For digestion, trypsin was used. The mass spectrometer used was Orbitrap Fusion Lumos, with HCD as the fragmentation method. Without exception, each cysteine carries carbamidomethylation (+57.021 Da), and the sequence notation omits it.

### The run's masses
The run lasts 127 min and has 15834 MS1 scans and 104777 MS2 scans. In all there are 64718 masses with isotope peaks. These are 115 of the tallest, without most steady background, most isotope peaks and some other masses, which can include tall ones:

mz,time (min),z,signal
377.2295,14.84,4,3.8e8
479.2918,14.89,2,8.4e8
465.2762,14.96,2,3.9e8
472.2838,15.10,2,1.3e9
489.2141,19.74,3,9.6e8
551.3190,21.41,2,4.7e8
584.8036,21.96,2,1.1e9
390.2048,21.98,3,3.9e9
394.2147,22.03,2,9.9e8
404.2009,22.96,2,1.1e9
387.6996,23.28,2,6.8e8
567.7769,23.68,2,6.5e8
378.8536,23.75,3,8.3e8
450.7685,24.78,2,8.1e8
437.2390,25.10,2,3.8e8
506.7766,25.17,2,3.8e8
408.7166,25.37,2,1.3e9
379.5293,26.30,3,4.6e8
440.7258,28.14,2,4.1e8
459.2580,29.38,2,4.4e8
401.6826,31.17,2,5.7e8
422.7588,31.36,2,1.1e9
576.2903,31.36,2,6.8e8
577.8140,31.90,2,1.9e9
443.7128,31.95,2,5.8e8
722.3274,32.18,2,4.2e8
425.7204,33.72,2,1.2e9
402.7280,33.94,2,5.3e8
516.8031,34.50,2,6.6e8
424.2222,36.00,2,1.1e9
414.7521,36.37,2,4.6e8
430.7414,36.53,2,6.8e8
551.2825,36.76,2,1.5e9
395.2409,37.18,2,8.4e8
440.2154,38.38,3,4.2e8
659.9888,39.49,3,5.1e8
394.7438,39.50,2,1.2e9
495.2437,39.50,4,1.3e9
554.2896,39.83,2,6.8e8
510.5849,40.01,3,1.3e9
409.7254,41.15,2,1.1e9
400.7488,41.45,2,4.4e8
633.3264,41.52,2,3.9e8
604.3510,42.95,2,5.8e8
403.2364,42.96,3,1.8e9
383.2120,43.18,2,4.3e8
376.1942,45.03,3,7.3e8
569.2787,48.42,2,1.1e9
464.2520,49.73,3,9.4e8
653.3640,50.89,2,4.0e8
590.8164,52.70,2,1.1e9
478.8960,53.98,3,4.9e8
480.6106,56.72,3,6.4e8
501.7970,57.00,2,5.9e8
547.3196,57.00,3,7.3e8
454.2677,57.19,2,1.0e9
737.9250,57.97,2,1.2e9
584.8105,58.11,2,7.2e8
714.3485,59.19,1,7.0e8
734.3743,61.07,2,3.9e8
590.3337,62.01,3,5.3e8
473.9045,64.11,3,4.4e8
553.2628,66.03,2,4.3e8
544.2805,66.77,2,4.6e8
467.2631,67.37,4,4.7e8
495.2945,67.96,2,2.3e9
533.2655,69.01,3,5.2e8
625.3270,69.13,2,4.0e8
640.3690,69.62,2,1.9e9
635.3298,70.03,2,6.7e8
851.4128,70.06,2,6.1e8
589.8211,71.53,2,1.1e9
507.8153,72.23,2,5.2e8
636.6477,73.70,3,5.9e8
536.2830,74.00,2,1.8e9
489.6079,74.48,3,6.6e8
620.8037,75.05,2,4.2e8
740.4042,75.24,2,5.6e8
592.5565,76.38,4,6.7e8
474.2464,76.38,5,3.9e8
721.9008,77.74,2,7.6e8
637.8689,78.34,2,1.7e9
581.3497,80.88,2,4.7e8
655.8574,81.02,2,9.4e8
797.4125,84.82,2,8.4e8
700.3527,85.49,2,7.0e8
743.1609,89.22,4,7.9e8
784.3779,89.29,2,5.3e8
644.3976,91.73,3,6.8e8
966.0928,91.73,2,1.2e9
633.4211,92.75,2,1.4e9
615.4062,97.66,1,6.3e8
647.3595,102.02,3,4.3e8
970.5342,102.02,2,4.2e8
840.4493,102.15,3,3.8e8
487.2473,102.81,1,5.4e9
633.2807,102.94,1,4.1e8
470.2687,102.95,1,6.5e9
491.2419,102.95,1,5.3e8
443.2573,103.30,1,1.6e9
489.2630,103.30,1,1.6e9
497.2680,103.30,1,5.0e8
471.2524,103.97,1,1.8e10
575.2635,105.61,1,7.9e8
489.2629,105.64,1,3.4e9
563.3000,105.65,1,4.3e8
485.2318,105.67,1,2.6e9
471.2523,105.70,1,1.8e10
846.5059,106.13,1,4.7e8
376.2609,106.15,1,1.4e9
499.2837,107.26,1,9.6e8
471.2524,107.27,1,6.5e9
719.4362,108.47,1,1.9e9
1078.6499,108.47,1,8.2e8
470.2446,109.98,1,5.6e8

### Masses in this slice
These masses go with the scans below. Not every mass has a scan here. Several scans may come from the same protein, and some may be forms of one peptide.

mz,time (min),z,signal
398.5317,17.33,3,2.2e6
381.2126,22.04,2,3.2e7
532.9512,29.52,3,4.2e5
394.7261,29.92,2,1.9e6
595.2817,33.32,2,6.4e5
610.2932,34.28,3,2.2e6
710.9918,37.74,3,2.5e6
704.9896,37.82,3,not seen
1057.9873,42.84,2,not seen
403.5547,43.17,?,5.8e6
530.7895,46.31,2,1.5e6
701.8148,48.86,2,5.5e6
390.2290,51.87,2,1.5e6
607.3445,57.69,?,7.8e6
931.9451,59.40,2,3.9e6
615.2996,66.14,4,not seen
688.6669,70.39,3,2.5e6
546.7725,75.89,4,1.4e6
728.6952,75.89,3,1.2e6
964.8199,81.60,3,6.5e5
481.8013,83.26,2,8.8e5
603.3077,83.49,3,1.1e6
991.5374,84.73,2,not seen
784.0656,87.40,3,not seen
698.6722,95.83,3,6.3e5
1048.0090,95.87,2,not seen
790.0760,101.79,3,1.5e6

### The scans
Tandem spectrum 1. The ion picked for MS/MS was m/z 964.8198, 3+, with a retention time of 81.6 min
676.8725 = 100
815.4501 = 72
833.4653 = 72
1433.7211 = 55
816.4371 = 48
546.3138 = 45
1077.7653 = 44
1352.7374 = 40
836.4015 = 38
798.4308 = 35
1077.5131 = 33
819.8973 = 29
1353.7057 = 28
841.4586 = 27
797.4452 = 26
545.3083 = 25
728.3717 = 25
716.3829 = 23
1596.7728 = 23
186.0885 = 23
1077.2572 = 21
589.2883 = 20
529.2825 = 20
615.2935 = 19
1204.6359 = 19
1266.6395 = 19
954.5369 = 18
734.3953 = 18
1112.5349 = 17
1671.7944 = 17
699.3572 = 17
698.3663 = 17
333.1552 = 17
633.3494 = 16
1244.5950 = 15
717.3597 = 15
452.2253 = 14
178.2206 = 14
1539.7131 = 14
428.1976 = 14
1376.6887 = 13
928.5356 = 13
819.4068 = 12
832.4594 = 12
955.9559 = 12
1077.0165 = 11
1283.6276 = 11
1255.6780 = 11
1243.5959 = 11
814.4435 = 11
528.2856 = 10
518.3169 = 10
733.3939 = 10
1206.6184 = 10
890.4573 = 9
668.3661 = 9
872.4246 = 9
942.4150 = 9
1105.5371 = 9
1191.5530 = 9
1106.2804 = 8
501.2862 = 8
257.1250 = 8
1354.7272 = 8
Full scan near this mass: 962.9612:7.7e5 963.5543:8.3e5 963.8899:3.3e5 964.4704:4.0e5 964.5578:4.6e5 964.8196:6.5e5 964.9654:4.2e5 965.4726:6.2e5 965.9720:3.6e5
What it could be:
1) WSSPPQCVGLPCGLPPYIQNGVISHK at M+1, 55%
2) something else, 45%
Peak labels: {"1255.6780": "y11+", "1352.7374": "y12+", "676.8725": "y12++", "890.4573": "y16++", "942.4150": "b8+", "1112.5349": "b10+", "1539.7131": "b14+", "668.3661": "y12-NH3++", "1191.5530": "b11-H2O+", "333.1552": "a3+"}

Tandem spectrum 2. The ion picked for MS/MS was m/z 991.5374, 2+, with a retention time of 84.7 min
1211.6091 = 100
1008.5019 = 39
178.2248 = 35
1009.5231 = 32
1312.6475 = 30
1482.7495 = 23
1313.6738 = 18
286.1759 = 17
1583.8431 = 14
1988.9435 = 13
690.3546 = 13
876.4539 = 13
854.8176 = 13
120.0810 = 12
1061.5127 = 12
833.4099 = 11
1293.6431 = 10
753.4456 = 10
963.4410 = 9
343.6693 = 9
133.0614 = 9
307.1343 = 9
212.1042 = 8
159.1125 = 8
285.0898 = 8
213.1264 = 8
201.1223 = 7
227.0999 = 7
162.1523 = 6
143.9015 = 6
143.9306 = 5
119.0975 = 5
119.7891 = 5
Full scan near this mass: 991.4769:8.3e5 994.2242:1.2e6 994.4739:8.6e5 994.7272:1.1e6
What it could be:
1) TALLTGLTPGTYYQLDVR, 60%
2) something else, 40%
Peak labels: {"1211.6091": "y10+", "1312.6475": "y11+", "1482.7495": "y13+", "286.1759": "b3+", "753.4456": "b8-H2O+"}

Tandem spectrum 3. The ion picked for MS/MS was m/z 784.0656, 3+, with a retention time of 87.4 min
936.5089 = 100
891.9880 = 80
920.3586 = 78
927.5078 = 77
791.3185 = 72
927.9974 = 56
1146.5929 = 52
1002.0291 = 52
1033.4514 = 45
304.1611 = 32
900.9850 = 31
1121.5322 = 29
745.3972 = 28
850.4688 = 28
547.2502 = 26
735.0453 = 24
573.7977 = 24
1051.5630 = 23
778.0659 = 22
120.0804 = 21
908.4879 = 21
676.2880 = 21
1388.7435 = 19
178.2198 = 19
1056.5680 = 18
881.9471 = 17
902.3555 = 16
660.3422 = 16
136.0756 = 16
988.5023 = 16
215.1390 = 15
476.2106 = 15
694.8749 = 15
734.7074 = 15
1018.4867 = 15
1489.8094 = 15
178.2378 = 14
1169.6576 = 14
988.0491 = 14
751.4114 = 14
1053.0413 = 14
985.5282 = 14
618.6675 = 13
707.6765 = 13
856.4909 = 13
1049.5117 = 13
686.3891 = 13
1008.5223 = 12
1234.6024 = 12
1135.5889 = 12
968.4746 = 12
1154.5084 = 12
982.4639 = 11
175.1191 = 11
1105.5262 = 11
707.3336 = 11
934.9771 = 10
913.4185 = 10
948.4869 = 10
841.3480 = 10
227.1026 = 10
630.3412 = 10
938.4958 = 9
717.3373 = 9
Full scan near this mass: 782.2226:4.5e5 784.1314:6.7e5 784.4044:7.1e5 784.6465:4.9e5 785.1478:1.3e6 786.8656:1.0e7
What it could be:
1) FPETLMEIEIPIVDHHICR at M+1, 85%
2) something else, 15%
Peak labels: {"175.1191": "y1+", "1049.5117": "y8+", "1146.5929": "y9+", "573.7977": "y9++", "630.3412": "y10++", "751.4114": "y12++", "988.5023": "y16++", "1053.0413": "y17++", "734.7074": "y18+++", "778.0659": "precursor-NH3+++", "120.0804": "imm. F", "735.0453": "y18+++ 13C"}

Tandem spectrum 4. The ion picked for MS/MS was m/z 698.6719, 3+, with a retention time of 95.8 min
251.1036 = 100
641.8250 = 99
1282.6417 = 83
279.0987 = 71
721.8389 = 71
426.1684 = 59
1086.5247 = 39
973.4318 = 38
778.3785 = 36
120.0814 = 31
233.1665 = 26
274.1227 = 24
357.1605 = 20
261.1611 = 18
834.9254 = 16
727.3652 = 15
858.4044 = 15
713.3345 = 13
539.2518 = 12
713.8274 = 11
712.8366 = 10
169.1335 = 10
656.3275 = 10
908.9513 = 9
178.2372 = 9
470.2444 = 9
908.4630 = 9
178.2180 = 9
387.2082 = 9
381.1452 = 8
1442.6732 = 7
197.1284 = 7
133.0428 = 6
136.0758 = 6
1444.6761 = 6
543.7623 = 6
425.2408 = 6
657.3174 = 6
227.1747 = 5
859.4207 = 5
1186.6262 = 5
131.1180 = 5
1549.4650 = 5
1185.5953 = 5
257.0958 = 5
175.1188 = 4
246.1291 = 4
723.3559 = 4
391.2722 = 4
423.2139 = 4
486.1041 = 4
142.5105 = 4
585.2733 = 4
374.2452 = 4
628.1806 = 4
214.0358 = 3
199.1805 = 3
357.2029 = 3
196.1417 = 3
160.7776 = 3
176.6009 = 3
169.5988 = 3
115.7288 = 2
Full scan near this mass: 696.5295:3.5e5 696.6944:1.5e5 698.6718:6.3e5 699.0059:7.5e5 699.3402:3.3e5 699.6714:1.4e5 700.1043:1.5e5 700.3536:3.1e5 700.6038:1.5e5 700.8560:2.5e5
What it could be:
1) DYFIICPVIDMASHWAR, 99%
Peak labels: {"175.1188": "y1+", "656.3275": "y5+", "727.3652": "y6+", "858.4044": "y7+", "973.4318": "y8+", "1086.5247": "y9+", "543.7623": "y9++", "1185.5953": "y10+", "1282.6417": "y11+", "641.8250": "y11++", "1442.6732": "y12+", "721.8389": "y12++", "778.3785": "y13++", "834.9254": "y14++", "908.4630": "y15++", "279.0987": "b2+", "426.1684": "b3+", "539.2518": "b4+", "712.8366": "y12-H2O++", "713.3345": "y12-NH3++", "251.1036": "a2+", "169.1335": "int(PV-CO)", "197.1284": "int(PV)", "199.1805": "int(II-CO)", "227.1747": "int(II)", "233.1665": "int(FI-CO)", "246.1291": "int(IC-CO)", "261.1611": "int(FI)", "274.1227": "int(IC)", "357.1605": "int(CPV)", "374.2452": "int(FII)", "387.2082": "int(IIC)", "425.2408": "int(PVID)", "470.2444": "int(ICPV)", "120.0814": "imm. F", "133.0428": "imm. C(cam)", "136.0758": "imm. Y"}

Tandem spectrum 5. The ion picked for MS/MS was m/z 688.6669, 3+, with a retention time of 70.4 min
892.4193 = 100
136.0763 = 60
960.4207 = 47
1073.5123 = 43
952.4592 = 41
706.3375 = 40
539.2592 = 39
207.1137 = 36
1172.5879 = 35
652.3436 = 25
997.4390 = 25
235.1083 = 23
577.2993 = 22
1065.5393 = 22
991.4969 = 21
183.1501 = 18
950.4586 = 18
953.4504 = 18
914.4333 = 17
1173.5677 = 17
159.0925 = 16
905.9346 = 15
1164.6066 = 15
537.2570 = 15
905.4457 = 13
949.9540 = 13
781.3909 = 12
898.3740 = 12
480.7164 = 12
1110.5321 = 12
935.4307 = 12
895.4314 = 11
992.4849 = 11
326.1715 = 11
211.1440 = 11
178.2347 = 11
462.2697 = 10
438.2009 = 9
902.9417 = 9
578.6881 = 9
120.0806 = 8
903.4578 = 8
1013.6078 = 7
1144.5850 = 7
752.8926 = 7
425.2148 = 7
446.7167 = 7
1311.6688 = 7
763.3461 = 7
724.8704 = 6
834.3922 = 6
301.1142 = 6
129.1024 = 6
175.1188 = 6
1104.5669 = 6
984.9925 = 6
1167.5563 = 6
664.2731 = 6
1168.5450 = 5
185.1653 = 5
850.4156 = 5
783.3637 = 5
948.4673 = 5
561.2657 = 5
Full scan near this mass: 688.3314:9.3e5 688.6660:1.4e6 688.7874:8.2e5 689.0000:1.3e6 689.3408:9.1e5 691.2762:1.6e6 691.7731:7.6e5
What it could be:
1) TNRLDCAELVWEDSVTR, 90%
Peak labels: {"175.1188": "y1+", "462.2697": "y4+", "577.2993": "y5+", "706.3375": "y6+", "892.4193": "y7+", "446.7167": "y7++", "991.4969": "y8+", "1104.5669": "y9+", "960.4207": "b8+", "480.7164": "b8++", "1073.5123": "b9+", "537.2570": "b9++", "1172.5879": "b10+", "438.2009": "y7-NH3++", "1144.5850": "a10+", "159.0925": "imm. W"}
Probable second peptide in the scan: YAEYSHFVLGNELNSYR, charge 3, m/z 688.00; its peaks: b2+ 235.1083, y3+ 425.2148, y4+ 539.2592, y5+ 652.3436, y6+ 781.3909, y7+ 895.4314, b7+ 898.3740, y8+ 952.4592, y9+ 1065.5393, b9+ 1110.5321, y10+ 1164.6066, b10+ 1167.5563, y11+ 1311.6688

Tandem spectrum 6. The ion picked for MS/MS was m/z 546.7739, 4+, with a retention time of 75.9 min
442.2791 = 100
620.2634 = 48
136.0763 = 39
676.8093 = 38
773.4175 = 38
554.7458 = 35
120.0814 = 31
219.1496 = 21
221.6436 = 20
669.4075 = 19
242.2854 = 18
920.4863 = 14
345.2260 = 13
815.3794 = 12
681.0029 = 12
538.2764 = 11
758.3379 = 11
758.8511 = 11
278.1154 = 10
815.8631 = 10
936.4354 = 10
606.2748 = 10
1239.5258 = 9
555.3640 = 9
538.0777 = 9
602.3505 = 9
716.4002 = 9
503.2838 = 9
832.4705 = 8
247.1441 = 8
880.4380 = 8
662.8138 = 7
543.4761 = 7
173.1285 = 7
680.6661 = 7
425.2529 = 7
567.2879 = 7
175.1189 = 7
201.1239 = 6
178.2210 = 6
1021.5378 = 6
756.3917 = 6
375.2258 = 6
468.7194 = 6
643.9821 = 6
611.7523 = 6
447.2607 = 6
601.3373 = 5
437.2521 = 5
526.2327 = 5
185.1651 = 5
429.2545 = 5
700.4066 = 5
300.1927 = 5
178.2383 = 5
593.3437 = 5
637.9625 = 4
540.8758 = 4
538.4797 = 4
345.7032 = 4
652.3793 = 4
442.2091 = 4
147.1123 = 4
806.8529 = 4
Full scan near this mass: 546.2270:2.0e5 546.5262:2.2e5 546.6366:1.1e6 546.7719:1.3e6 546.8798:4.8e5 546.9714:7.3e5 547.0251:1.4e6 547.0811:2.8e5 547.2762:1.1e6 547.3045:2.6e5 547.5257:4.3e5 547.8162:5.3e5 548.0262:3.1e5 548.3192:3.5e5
What it could be:
1) NSHEFHAIN(+0.98)GMIYNLPGLR, 95%
Peak labels: {"175.1189": "y1+", "345.2260": "y3+", "442.2791": "y4+", "221.6436": "y4++", "555.3640": "y5+", "669.4075": "y6+", "832.4705": "y7+", "936.4354": "b8+", "468.7194": "b8++", "526.2327": "b9++", "554.7458": "b10++", "1239.5258": "b11+", "620.2634": "b11++", "676.8093": "b12++", "758.3379": "b13++", "425.2529": "y4-NH3+", "652.3793": "y6-NH3+", "611.7523": "b11-NH3++", "806.8529": "b14-NH3++", "278.1154": "int(YN)", "120.0814": "imm. F", "136.0763": "imm. Y"}

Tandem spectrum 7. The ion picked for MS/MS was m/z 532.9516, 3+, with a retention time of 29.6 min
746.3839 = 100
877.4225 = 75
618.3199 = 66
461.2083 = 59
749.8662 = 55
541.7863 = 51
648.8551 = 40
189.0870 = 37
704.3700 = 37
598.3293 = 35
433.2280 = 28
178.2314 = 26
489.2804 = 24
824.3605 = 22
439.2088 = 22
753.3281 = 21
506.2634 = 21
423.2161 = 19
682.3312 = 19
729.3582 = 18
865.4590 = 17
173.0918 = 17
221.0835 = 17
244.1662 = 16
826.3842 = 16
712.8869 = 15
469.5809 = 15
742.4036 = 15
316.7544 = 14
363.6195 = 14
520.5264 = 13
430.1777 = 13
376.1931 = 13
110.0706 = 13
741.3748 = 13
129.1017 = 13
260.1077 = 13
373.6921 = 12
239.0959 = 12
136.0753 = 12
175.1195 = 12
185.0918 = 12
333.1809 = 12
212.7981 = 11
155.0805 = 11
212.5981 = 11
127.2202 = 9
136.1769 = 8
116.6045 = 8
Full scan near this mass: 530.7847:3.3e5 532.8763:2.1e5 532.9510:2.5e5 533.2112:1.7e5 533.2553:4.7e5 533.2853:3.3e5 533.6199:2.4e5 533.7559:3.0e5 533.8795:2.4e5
What it could be:
1) ATQTIAAAQHATSTPK, 90%
Peak labels: {"244.1662": "y2+", "741.3748": "y7+", "506.2634": "y10++", "541.7863": "y11++", "598.3293": "y12++", "648.8551": "y13++", "712.8869": "y14++", "173.0918": "b2+", "129.1017": "y1-H2O+", "704.3700": "y14-NH3++", "155.0805": "b2-H2O+", "110.0706": "imm. H"}

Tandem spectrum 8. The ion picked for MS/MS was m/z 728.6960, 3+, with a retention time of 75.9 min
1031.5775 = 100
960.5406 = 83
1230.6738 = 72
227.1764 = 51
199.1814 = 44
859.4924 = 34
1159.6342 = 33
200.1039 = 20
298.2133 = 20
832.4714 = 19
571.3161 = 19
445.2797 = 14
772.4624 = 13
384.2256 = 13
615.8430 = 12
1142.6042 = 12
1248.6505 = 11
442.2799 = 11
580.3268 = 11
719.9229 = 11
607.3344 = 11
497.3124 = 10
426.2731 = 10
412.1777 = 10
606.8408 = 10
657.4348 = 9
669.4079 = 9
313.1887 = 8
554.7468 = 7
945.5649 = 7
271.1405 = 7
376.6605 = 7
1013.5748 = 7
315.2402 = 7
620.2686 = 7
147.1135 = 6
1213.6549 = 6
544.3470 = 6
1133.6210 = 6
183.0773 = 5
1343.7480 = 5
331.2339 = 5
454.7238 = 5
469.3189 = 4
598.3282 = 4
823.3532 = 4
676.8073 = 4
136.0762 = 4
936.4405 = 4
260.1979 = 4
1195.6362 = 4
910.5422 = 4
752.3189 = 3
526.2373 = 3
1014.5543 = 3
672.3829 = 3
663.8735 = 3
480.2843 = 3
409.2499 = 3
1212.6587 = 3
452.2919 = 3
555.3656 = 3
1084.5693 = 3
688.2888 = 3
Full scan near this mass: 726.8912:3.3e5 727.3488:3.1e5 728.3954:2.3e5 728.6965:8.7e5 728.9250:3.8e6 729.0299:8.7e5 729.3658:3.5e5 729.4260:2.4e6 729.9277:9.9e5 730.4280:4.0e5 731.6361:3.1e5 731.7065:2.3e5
Same neutral mass as scan 6, in a different charge state and at about the same time. Shared peaks include scan 6's b9++, b10++, b11++, b12++, y4+, y5+, y6+ and y7+.
What it could be:
1) NSHEFHAIN(+0.98)GMIYNLPGLR, 90%
Peak labels: {"442.2799": "y4+", "555.3656": "y5+", "669.4079": "y6+", "832.4714": "y7+", "945.5649": "y8+", "1133.6210": "y10+", "1248.6505": "y11+", "752.3189": "b6+", "376.6605": "b6++", "823.3532": "b7+", "412.1777": "b7++", "936.4405": "b8+", "526.2373": "b9++", "554.7468": "b10++", "620.2686": "b11++", "676.8073": "b12++", "136.0762": "imm. Y"}

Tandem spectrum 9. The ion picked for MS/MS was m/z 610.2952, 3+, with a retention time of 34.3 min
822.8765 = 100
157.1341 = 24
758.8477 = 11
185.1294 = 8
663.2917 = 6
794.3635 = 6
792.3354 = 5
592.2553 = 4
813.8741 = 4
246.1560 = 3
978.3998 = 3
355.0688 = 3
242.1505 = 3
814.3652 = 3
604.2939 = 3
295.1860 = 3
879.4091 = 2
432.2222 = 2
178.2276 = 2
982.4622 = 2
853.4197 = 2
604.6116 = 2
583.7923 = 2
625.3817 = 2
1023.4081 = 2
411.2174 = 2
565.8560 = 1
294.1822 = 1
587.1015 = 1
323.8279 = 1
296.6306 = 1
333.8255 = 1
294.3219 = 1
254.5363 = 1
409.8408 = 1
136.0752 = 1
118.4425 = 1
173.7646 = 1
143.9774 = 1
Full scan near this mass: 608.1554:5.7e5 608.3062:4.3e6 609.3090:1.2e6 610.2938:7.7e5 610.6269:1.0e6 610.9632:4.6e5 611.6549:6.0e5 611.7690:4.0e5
What it could be:
1) ALGAGRVPEGEEACGEAR, 99%
Peak labels: {"246.1560": "y2+", "432.2222": "y4+", "592.2553": "y5+", "296.6306": "y5++", "663.2917": "y6+", "792.3354": "y7+", "978.3998": "y9+", "758.8477": "y14++", "794.3635": "y15++", "822.8765": "y16++", "185.1294": "b2+", "242.1505": "b3+", "625.3817": "b7+", "583.7923": "b12++", "813.8741": "y16-H2O++", "814.3652": "y16-NH3++", "157.1341": "a2+", "604.2939": "precursor-H2O+++"}

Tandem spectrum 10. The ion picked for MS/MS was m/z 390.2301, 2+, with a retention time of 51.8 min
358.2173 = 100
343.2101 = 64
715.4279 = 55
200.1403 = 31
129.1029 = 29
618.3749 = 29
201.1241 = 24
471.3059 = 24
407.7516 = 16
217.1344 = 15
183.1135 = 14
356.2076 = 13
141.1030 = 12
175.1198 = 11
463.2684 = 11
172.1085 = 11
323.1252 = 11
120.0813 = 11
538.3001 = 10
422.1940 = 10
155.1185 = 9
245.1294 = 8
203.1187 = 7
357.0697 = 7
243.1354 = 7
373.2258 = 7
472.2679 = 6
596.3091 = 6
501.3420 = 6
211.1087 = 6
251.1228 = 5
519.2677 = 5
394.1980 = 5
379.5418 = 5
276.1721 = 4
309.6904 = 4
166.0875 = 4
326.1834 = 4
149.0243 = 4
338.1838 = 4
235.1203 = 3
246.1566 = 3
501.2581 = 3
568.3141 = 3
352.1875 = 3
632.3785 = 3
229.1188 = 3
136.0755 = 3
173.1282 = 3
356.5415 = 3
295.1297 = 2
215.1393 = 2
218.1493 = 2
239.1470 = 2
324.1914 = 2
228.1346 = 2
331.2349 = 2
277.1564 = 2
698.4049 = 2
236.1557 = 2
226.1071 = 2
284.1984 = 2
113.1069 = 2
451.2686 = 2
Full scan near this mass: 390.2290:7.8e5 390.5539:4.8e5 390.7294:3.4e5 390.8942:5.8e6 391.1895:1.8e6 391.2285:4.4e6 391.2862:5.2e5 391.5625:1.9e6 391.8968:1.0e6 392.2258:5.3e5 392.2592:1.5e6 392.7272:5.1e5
What it could be:
1) FMAVLAK, 90%
Peak labels: {"218.1493": "y2+", "331.2349": "y3+", "501.3420": "y5+", "632.3785": "y6+", "129.1029": "y1-H2O+", "200.1403": "y2-H2O+", "201.1241": "y2-NH3+", "251.1228": "a2+", "120.0813": "imm. F"}
Probable second peptide in the scan: NIEVPFKPAR, charge 3, m/z 390.89; its peaks: y1+ 175.1198, b2+ 228.1346, y2+ 246.1566, y3+ 343.2101, y4+ 471.3059, y5+ 618.3749, y6+ 715.4279

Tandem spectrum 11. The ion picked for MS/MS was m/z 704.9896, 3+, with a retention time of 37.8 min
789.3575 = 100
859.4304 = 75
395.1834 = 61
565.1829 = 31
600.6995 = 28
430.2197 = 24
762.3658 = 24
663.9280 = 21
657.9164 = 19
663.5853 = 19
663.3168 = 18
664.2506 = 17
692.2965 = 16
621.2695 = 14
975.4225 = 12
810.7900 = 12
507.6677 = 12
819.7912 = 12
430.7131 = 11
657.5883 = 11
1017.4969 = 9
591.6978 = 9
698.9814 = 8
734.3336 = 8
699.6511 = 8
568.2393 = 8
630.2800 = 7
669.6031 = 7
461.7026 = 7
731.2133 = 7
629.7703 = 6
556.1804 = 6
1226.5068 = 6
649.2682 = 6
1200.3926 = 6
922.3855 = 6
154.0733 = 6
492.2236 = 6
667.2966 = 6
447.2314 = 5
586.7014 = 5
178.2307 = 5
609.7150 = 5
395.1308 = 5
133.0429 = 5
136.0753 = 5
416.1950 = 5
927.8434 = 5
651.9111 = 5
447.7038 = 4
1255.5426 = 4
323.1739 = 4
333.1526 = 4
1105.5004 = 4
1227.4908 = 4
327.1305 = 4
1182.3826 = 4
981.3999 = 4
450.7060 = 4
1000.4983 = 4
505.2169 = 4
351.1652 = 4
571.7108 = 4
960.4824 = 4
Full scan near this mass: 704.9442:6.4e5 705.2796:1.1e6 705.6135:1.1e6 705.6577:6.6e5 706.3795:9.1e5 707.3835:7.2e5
What it could be:
1) M(+15.99)HPVE(-18.01)GICSSGTPVTDSQGR, 35%
2) something else, 65%
Peak labels: {"447.2314": "y4+", "663.3168": "y6+", "859.4304": "y8+", "430.2197": "y8++", "960.4824": "y9+", "1017.4969": "y10+", "649.2682": "b6+", "762.3658": "b7+", "922.3855": "b8+", "461.7026": "b8++", "505.2169": "b9++", "568.2393": "b11-H2O++", "667.2966": "b13-H2O++", "698.9814": "precursor-H2O+++", "133.0429": "imm. C(cam)"}

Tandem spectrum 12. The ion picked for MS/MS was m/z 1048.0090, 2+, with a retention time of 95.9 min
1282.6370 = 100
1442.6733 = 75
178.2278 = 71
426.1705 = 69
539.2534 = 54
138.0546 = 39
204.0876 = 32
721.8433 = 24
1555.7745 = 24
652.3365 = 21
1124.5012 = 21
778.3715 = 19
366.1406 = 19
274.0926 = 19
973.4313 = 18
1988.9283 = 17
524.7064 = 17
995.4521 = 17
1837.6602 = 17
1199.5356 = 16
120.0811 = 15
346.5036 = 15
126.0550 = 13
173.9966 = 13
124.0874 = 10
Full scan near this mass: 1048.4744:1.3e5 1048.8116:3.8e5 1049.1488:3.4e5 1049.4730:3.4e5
What it could be:
1) DYFIICPVIDMASHWAR at M+1, 90%
Peak labels: {"973.4313": "y8+", "1282.6370": "y11+", "1442.6733": "y12+", "721.8433": "y12++", "1555.7745": "y13+", "778.3715": "y13++", "426.1705": "b3+", "539.2534": "b4+", "652.3365": "b5+", "120.0811": "imm. F"}

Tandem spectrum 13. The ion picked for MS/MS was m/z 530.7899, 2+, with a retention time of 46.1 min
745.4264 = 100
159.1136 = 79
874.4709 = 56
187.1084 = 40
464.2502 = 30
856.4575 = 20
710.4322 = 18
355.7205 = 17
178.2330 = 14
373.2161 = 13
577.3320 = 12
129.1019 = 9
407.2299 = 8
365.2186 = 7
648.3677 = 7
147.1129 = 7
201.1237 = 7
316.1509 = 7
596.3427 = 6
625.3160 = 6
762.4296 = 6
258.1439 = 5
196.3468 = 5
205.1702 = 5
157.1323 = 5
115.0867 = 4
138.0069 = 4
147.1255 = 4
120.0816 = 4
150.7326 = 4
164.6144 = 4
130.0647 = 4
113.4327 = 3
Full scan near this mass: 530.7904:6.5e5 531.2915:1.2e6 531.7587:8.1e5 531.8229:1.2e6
What it could be:
1) SVEPALGPYK, 99%
Peak labels: {"147.1129": "y1+", "407.2299": "y3+", "464.2502": "y4+", "577.3320": "y5+", "648.3677": "y6+", "745.4264": "y7+", "373.2161": "y7++", "874.4709": "y8+", "187.1084": "b2+", "316.1509": "b3+", "129.1019": "y1-H2O+", "856.4575": "y8-H2O+", "159.1136": "a2+"}

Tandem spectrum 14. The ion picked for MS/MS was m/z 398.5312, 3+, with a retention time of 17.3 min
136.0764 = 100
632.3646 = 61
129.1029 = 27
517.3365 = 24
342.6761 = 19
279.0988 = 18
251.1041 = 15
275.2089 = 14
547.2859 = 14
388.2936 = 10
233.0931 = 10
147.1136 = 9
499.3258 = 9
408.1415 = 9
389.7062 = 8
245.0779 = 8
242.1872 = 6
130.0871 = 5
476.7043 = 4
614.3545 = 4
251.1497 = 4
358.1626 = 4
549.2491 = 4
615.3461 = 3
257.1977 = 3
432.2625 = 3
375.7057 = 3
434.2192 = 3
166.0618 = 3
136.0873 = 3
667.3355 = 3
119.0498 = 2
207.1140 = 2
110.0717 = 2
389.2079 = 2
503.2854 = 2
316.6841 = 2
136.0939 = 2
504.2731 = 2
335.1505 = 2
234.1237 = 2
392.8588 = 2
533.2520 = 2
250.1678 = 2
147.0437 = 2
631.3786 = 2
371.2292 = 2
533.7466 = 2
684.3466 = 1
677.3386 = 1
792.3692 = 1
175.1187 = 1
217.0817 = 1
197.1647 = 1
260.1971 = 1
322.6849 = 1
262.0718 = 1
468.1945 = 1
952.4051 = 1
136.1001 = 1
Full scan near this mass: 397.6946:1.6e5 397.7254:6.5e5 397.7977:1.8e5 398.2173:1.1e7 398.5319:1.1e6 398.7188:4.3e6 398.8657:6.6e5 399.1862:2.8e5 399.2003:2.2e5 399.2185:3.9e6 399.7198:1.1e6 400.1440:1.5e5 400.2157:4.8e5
What it could be:
1) KICDKDVCR, 90%
Peak labels: {"175.1187": "y1+", "335.1505": "y2+", "434.2192": "y3+", "549.2491": "y4+", "677.3386": "y5+", "792.3692": "y6+", "952.4051": "y7+", "476.7043": "y7++", "533.2520": "y8++", "242.1872": "b2+", "468.1945": "y7-NH3++", "392.8588": "precursor-NH3+++"}

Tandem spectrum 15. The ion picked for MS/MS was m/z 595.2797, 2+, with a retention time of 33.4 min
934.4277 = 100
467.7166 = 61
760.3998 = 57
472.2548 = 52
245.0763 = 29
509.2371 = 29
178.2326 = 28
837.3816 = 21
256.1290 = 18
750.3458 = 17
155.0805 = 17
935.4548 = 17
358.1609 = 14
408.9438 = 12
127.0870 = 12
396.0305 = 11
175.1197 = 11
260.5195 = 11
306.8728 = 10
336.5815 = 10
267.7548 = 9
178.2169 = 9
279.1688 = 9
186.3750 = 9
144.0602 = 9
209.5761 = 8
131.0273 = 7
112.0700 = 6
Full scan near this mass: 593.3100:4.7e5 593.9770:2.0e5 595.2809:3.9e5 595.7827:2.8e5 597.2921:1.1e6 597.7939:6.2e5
What it could be:
1) GPTPSYDPAER, 99%
Peak labels: {"175.1197": "y1+", "472.2548": "y4+", "750.3458": "y6+", "837.3816": "y7+", "934.4277": "y8+", "467.7166": "y8++", "155.0805": "b2+", "256.1290": "b3+", "509.2371": "y9-H2O++", "127.0870": "a2+"}

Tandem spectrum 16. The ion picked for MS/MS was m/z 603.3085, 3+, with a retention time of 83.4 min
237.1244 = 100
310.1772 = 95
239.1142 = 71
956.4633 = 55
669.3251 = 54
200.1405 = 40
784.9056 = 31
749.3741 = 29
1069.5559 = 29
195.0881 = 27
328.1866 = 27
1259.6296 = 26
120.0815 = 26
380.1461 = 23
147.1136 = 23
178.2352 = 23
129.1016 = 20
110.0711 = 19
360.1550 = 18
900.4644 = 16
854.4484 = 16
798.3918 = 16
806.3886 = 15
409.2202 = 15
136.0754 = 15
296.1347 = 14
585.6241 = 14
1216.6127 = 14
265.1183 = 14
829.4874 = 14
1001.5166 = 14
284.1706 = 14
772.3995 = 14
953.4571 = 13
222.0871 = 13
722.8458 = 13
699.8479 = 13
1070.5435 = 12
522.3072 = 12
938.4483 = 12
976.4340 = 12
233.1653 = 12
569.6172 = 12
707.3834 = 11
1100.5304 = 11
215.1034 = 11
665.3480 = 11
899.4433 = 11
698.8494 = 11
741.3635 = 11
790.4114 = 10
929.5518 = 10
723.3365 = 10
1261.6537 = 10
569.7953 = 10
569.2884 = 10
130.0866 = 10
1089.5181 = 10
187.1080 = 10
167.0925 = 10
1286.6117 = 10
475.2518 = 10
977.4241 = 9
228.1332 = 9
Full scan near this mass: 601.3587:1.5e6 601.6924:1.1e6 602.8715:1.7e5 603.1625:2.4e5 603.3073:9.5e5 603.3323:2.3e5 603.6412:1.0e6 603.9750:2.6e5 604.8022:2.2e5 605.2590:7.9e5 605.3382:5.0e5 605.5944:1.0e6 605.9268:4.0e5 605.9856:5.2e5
What it could be:
1) TYDVLFLGTGDGWVHK, 99%
Peak labels: {"147.1136": "y1+", "284.1706": "y2+", "741.3635": "y6+", "798.3918": "y7+", "899.4433": "y8+", "956.4633": "y9+", "1069.5559": "y10+", "1216.6127": "y11+", "665.3480": "y12++", "772.3995": "y14++", "265.1183": "b2+", "380.1461": "b3+", "129.1016": "y1-H2O+", "130.0866": "y1-NH3+", "938.4483": "y9-H2O+", "237.1244": "a2+", "328.1866": "int(DVL)", "110.0711": "imm. H", "120.0815": "imm. F", "136.0754": "imm. Y"}
Probable second peptide in the scan: THGLLGQFFHPFDYK, charge 3, m/z 602.97; its peaks: b2+ 239.1142, b3+ 296.1347, y2+ 310.1772, b4+ 409.2202, b5+ 522.3072, y5+ 669.3251, b7+ 707.3834, y6+ 806.3886, b8+ 854.4484, y7+ 953.4571, b9+ 1001.5166

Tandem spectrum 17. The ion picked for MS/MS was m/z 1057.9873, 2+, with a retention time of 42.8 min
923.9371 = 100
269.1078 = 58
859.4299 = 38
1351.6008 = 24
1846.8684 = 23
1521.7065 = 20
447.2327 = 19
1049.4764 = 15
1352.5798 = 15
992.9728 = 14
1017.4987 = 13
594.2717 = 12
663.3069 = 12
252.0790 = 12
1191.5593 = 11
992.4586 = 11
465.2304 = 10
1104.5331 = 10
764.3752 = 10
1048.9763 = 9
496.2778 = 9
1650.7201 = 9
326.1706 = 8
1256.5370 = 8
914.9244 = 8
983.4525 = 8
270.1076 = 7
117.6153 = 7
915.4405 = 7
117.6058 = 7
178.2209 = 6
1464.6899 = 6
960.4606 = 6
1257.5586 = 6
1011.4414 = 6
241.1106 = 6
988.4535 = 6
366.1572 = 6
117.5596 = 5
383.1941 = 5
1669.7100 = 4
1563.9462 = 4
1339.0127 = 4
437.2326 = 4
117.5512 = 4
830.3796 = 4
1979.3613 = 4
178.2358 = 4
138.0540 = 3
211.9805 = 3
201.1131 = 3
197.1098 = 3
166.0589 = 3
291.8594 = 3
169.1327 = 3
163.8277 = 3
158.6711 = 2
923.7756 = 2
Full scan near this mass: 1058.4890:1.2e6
What it could be:
1) MHPVEGICSSGTPVTDSQGR, 99%
Peak labels: {"447.2327": "y4+", "663.3069": "y6+", "859.4299": "y8+", "960.4606": "y9+", "1017.4987": "y10+", "1104.5331": "y11+", "1191.5593": "y12+", "1351.6008": "y13+", "1464.6899": "y14+", "1521.7065": "y15+", "1650.7201": "y16+", "1846.8684": "y18+", "923.9371": "y18++", "992.4586": "y19++", "269.1078": "b2+", "366.1572": "b3+", "465.2304": "b4+", "594.2717": "b5+", "764.3752": "b7+", "1011.4414": "b9+", "1256.5370": "b12+", "914.9244": "y18-H2O++", "983.4525": "y19-H2O++", "241.1106": "a2+", "437.2326": "a4+", "1048.9763": "precursor-H2O++", "1049.4764": "precursor-NH3++", "326.1706": "int(PVE)", "383.1941": "int(PVEG)", "496.2778": "int(PVEGI)"}

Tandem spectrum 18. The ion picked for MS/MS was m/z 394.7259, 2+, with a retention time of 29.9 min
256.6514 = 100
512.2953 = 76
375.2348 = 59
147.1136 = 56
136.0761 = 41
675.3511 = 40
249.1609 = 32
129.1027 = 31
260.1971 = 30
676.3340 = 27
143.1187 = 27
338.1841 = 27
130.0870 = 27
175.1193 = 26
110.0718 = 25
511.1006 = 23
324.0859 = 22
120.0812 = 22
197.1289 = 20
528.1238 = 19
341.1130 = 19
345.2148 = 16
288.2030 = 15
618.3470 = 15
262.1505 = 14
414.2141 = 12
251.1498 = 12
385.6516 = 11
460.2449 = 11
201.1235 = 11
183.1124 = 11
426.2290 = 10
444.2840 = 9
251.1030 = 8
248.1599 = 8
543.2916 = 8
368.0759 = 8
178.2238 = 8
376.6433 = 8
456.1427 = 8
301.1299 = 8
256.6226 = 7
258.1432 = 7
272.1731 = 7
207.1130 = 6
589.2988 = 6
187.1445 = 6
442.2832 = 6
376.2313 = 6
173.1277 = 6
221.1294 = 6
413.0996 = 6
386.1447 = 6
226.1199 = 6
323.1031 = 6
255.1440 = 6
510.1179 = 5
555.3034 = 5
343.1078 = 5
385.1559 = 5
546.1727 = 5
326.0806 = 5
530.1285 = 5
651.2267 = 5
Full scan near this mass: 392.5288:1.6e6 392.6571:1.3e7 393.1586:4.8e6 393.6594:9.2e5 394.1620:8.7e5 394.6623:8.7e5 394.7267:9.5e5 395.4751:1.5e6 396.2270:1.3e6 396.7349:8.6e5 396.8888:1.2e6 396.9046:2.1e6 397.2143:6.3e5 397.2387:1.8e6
What it could be:
1) GLWGSLR, 45%
2) something else, 55%
Peak labels: {"175.1193": "y1+", "288.2030": "y2+", "375.2348": "y3+", "414.2141": "b4+", "143.1187": "a2+"}

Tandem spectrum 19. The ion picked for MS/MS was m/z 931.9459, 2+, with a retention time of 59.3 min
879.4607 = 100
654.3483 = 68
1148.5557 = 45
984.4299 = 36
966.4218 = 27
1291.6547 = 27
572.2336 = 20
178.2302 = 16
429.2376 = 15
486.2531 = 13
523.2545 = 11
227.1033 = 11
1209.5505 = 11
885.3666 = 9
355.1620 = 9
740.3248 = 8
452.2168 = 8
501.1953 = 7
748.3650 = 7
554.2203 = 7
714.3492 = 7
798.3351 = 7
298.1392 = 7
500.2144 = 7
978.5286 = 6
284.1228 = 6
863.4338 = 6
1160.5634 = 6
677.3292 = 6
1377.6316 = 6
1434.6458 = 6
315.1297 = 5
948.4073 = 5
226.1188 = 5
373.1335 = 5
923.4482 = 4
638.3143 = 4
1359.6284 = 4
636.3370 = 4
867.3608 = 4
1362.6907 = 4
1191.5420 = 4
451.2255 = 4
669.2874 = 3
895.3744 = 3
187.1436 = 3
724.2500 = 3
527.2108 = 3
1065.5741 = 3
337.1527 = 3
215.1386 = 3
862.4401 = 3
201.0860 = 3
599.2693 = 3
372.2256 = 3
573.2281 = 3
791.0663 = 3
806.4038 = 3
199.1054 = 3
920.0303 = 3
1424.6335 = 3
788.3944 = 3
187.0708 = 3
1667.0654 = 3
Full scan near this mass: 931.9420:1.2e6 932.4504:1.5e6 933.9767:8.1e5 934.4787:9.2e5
What it could be:
1) ADGEQAPESVPQPAGPEAL, 99%
Peak labels: {"429.2376": "y4+", "486.2531": "y5+", "654.3483": "y7+", "879.4607": "y9+", "978.5286": "y10+", "1065.5741": "y11+", "1291.6547": "y13+", "1362.6907": "y14+", "187.0708": "b2+", "373.1335": "b4+", "501.1953": "b5+", "572.2336": "b6+", "669.2874": "b7+", "798.3351": "b8+", "885.3666": "b9+", "984.4299": "b10+", "1209.5505": "b12+", "1377.6316": "b14+", "1434.6458": "b15+", "636.3370": "y7-H2O+", "862.4401": "y9-NH3+", "554.2203": "b6-H2O+", "867.3608": "b9-H2O+", "966.4218": "b10-H2O+", "1191.5420": "b12-H2O+", "1359.6284": "b14-H2O+", "201.0860": "int(EA)", "226.1188": "int(PQ)", "227.1033": "int(PE)", "284.1228": "int(GPE)", "298.1392": "int(APE)", "315.1297": "int(GEQ)", "355.1620": "int(AGPE)", "452.2168": "int(PAGPE)", "523.2545": "int(PAGPEA)", "638.3143": "int(PESVPQ)"}

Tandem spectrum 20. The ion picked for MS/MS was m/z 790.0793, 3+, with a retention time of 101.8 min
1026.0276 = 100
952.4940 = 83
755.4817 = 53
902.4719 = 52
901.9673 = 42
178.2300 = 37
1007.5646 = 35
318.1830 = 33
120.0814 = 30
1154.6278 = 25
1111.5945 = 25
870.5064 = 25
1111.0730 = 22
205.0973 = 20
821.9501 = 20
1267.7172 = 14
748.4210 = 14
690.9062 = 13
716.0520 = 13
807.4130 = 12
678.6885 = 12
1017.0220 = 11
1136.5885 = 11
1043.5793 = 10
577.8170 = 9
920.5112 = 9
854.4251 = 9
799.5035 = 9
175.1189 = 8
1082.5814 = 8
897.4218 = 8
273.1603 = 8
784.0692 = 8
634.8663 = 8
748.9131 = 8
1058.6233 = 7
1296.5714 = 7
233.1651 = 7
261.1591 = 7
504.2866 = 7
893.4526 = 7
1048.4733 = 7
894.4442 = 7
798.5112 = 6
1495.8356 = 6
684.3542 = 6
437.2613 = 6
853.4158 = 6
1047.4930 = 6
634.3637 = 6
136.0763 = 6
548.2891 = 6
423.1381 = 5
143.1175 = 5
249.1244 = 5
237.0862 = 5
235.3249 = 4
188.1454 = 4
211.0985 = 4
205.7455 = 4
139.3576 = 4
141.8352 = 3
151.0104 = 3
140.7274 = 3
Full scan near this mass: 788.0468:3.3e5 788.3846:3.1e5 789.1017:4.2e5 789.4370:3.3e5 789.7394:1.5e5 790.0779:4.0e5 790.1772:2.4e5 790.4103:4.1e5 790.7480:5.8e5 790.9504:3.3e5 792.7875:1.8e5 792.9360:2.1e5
What it could be:
1) FGIFTCFDILFHDPAVTLVR, 99%
Peak labels: {"175.1189": "y1+", "755.4817": "y7+", "870.5064": "y8+", "1007.5646": "y9+", "504.2866": "y9++", "1154.6278": "y10+", "577.8170": "y10++", "1267.7172": "y11+", "634.3637": "y11++", "690.9062": "y12++", "1495.8356": "y13+", "748.4210": "y13++", "821.9501": "y14++", "901.9673": "y15++", "952.4940": "y16++", "1026.0276": "y17++", "684.3542": "y17+++", "1082.5814": "y18++", "1111.0730": "y19++", "205.0973": "b2+", "318.1830": "b3+", "893.4526": "y15-NH3++", "1017.0220": "y17-H2O++", "548.2891": "b5-H2O+", "784.0692": "precursor-H2O+++", "233.1651": "int(IF-CO)", "249.1244": "int(FT)", "261.1591": "int(IF)", "120.0814": "imm. F", "634.8663": "y11++ 13C", "902.4719": "y15++ 13C"}

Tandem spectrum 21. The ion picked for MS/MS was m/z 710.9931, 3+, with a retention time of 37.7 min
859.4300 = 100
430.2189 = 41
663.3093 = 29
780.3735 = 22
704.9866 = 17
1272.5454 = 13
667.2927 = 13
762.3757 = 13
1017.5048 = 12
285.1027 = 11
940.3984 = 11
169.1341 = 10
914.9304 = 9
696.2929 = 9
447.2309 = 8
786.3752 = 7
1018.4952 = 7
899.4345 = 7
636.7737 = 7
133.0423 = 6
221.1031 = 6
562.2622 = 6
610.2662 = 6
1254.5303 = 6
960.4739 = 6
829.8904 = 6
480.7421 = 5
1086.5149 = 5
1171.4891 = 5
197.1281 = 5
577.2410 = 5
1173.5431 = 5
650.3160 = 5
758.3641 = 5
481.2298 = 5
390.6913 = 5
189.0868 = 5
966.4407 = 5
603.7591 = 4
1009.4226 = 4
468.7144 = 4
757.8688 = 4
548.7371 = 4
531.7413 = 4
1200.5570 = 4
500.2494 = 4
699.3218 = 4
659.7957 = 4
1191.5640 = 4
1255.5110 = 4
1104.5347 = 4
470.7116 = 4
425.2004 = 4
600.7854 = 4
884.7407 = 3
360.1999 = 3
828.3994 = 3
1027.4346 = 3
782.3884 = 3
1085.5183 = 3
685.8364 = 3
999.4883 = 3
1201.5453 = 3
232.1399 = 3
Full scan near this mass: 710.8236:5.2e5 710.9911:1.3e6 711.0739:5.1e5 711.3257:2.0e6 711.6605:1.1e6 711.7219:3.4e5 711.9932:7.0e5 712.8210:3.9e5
Against scan 17, this peptide measures about 16.00 Da heavier. Recurring here: scan 17's y4+, y6+, y8+, y9+, y10+, y11+ and y12+. Shifted by that mass: that scan's b2+ to 285.1027, b4+ to 481.2298, b5+ to 610.2662, b7+ to 780.3735, b9+ to 1027.4346.
What it could be:
1) M(+15.99)HPVEGICSSGTPVTDSQGR, 99%
Peak labels: {"232.1399": "y2+", "360.1999": "y3+", "447.2309": "y4+", "562.2622": "y5+", "663.3093": "y6+", "762.3757": "y7+", "859.4300": "y8+", "430.2189": "y8++", "960.4739": "y9+", "480.7421": "y9++", "1017.5048": "y10+", "1104.5347": "y11+", "1191.5640": "y12+", "285.1027": "b2+", "481.2298": "b4+", "610.2662": "b5+", "667.2927": "b6+", "780.3735": "b7+", "390.6913": "b7++", "940.3984": "b8+", "470.7116": "b8++", "1027.4346": "b9+", "1171.4891": "b11+", "1272.5454": "b12+", "636.7737": "b12++", "999.4883": "y10-H2O+", "500.2494": "y10-H2O++", "1086.5149": "y11-H2O+", "1173.5431": "y12-H2O+", "914.9304": "y18-H2O++", "221.1031": "b2-CH4SO+", "1009.4226": "b9-H2O+", "548.7371": "b10-H2O++", "577.2410": "b11-H2O++", "1254.5303": "b12-H2O+", "704.9866": "precursor-H2O+++", "169.1341": "int(PV-CO)", "197.1281": "int(PV)", "133.0423": "imm. C(cam)"}

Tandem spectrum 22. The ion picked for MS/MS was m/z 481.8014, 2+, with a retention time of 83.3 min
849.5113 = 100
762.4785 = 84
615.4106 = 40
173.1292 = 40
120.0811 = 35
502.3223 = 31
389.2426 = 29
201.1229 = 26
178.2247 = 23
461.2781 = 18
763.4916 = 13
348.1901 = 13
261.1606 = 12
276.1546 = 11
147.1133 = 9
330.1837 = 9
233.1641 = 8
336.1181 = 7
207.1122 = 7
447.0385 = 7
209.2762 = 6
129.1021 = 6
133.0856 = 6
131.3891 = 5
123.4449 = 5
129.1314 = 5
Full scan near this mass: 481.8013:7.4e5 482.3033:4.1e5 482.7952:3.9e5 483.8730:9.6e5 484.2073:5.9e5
What it could be:
1) LSFLLLEK, 99%
Peak labels: {"147.1133": "y1+", "276.1546": "y2+", "389.2426": "y3+", "502.3223": "y4+", "615.4106": "y5+", "762.4785": "y6+", "849.5113": "y7+", "201.1229": "b2+", "348.1901": "b3+", "461.2781": "b4+", "129.1021": "y1-H2O+", "330.1837": "b3-H2O+", "173.1292": "a2+", "233.1641": "int(FL-CO)", "261.1606": "int(FL)", "120.0811": "imm. F"}

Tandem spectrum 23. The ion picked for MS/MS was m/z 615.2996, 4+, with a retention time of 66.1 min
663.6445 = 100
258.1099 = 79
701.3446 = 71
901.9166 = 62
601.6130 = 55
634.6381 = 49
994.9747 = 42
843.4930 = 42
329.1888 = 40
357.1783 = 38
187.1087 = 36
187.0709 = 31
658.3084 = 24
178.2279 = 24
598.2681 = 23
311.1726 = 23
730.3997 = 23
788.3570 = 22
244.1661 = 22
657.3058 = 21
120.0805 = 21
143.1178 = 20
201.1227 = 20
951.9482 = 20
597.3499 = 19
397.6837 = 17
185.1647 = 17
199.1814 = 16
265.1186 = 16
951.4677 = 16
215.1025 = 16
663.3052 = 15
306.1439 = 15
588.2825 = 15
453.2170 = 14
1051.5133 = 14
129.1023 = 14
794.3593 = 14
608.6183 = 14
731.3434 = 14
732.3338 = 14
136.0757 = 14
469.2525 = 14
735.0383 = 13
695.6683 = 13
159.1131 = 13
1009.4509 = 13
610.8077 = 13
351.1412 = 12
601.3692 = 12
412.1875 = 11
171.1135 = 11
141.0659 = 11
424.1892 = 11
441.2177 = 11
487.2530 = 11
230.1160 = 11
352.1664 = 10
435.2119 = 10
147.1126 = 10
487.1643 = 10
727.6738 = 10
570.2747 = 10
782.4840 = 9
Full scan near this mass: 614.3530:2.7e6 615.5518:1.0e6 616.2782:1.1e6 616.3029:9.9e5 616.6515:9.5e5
What it could be:
1) ADAVISVGGINHDVTSGAHGDYFR, 90%
Peak labels: {"657.3058": "y5+", "794.3593": "y6+", "397.6837": "y6++", "1009.4509": "y9+", "731.3434": "y13++", "788.3570": "y14++", "901.9166": "y17++", "601.6130": "y17+++", "634.6381": "y18+++", "994.9747": "y19++", "663.6445": "y19+++", "1051.5133": "y20++", "701.3446": "y20+++", "187.0709": "b2+", "258.1099": "b3+", "357.1783": "b4+", "230.1160": "a3+", "610.8077": "precursor-H2O++++", "143.1178": "int(AV-CO)", "159.1131": "int(SV-CO)", "171.1135": "int(AV)", "187.1087": "int(SV)", "201.1227": "int(IS)", "215.1025": "int(DV)", "120.0805": "imm. F", "136.0757": "imm. Y"}

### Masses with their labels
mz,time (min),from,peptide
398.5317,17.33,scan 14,KICDKDVCR
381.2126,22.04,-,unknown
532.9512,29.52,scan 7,ATQTIAAAQHATSTPK
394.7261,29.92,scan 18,GLWGSLR (only a guess)
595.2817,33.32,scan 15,GPTPSYDPAER
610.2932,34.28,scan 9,ALGAGRVPEGEEACGEAR
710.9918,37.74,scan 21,M(+15.99)HPVEGICSSGTPVTDSQGR
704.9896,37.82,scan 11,M(+15.99)HPVE(-18.01)GICSSGTPVTDSQGR (only a guess)
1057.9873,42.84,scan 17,MHPVEGICSSGTPVTDSQGR
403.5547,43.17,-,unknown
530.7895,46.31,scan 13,SVEPALGPYK
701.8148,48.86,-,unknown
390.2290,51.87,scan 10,FMAVLAK
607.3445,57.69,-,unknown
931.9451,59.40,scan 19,ADGEQAPESVPQPAGPEAL
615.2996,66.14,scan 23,ADAVISVGGINHDVTSGAHGDYFR
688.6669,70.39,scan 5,TNRLDCAELVWEDSVTR
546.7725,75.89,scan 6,NSHEFHAIN(+0.98)GMIYNLPGLR
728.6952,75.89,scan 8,NSHEFHAIN(+0.98)GMIYNLPGLR
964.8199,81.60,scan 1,WSSPPQCVGLPCGLPPYIQNGVISHK at M+1 (uncertain)
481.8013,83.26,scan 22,LSFLLLEK
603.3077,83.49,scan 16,TYDVLFLGTGDGWVHK
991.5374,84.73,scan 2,TALLTGLTPGTYYQLDVR (uncertain)
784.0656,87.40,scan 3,FPETLMEIEIPIVDHHICR at M+1
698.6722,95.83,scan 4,DYFIICPVIDMASHWAR
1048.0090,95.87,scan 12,DYFIICPVIDMASHWAR at M+1
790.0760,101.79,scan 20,FGIFTCFDILFHDPAVTLVR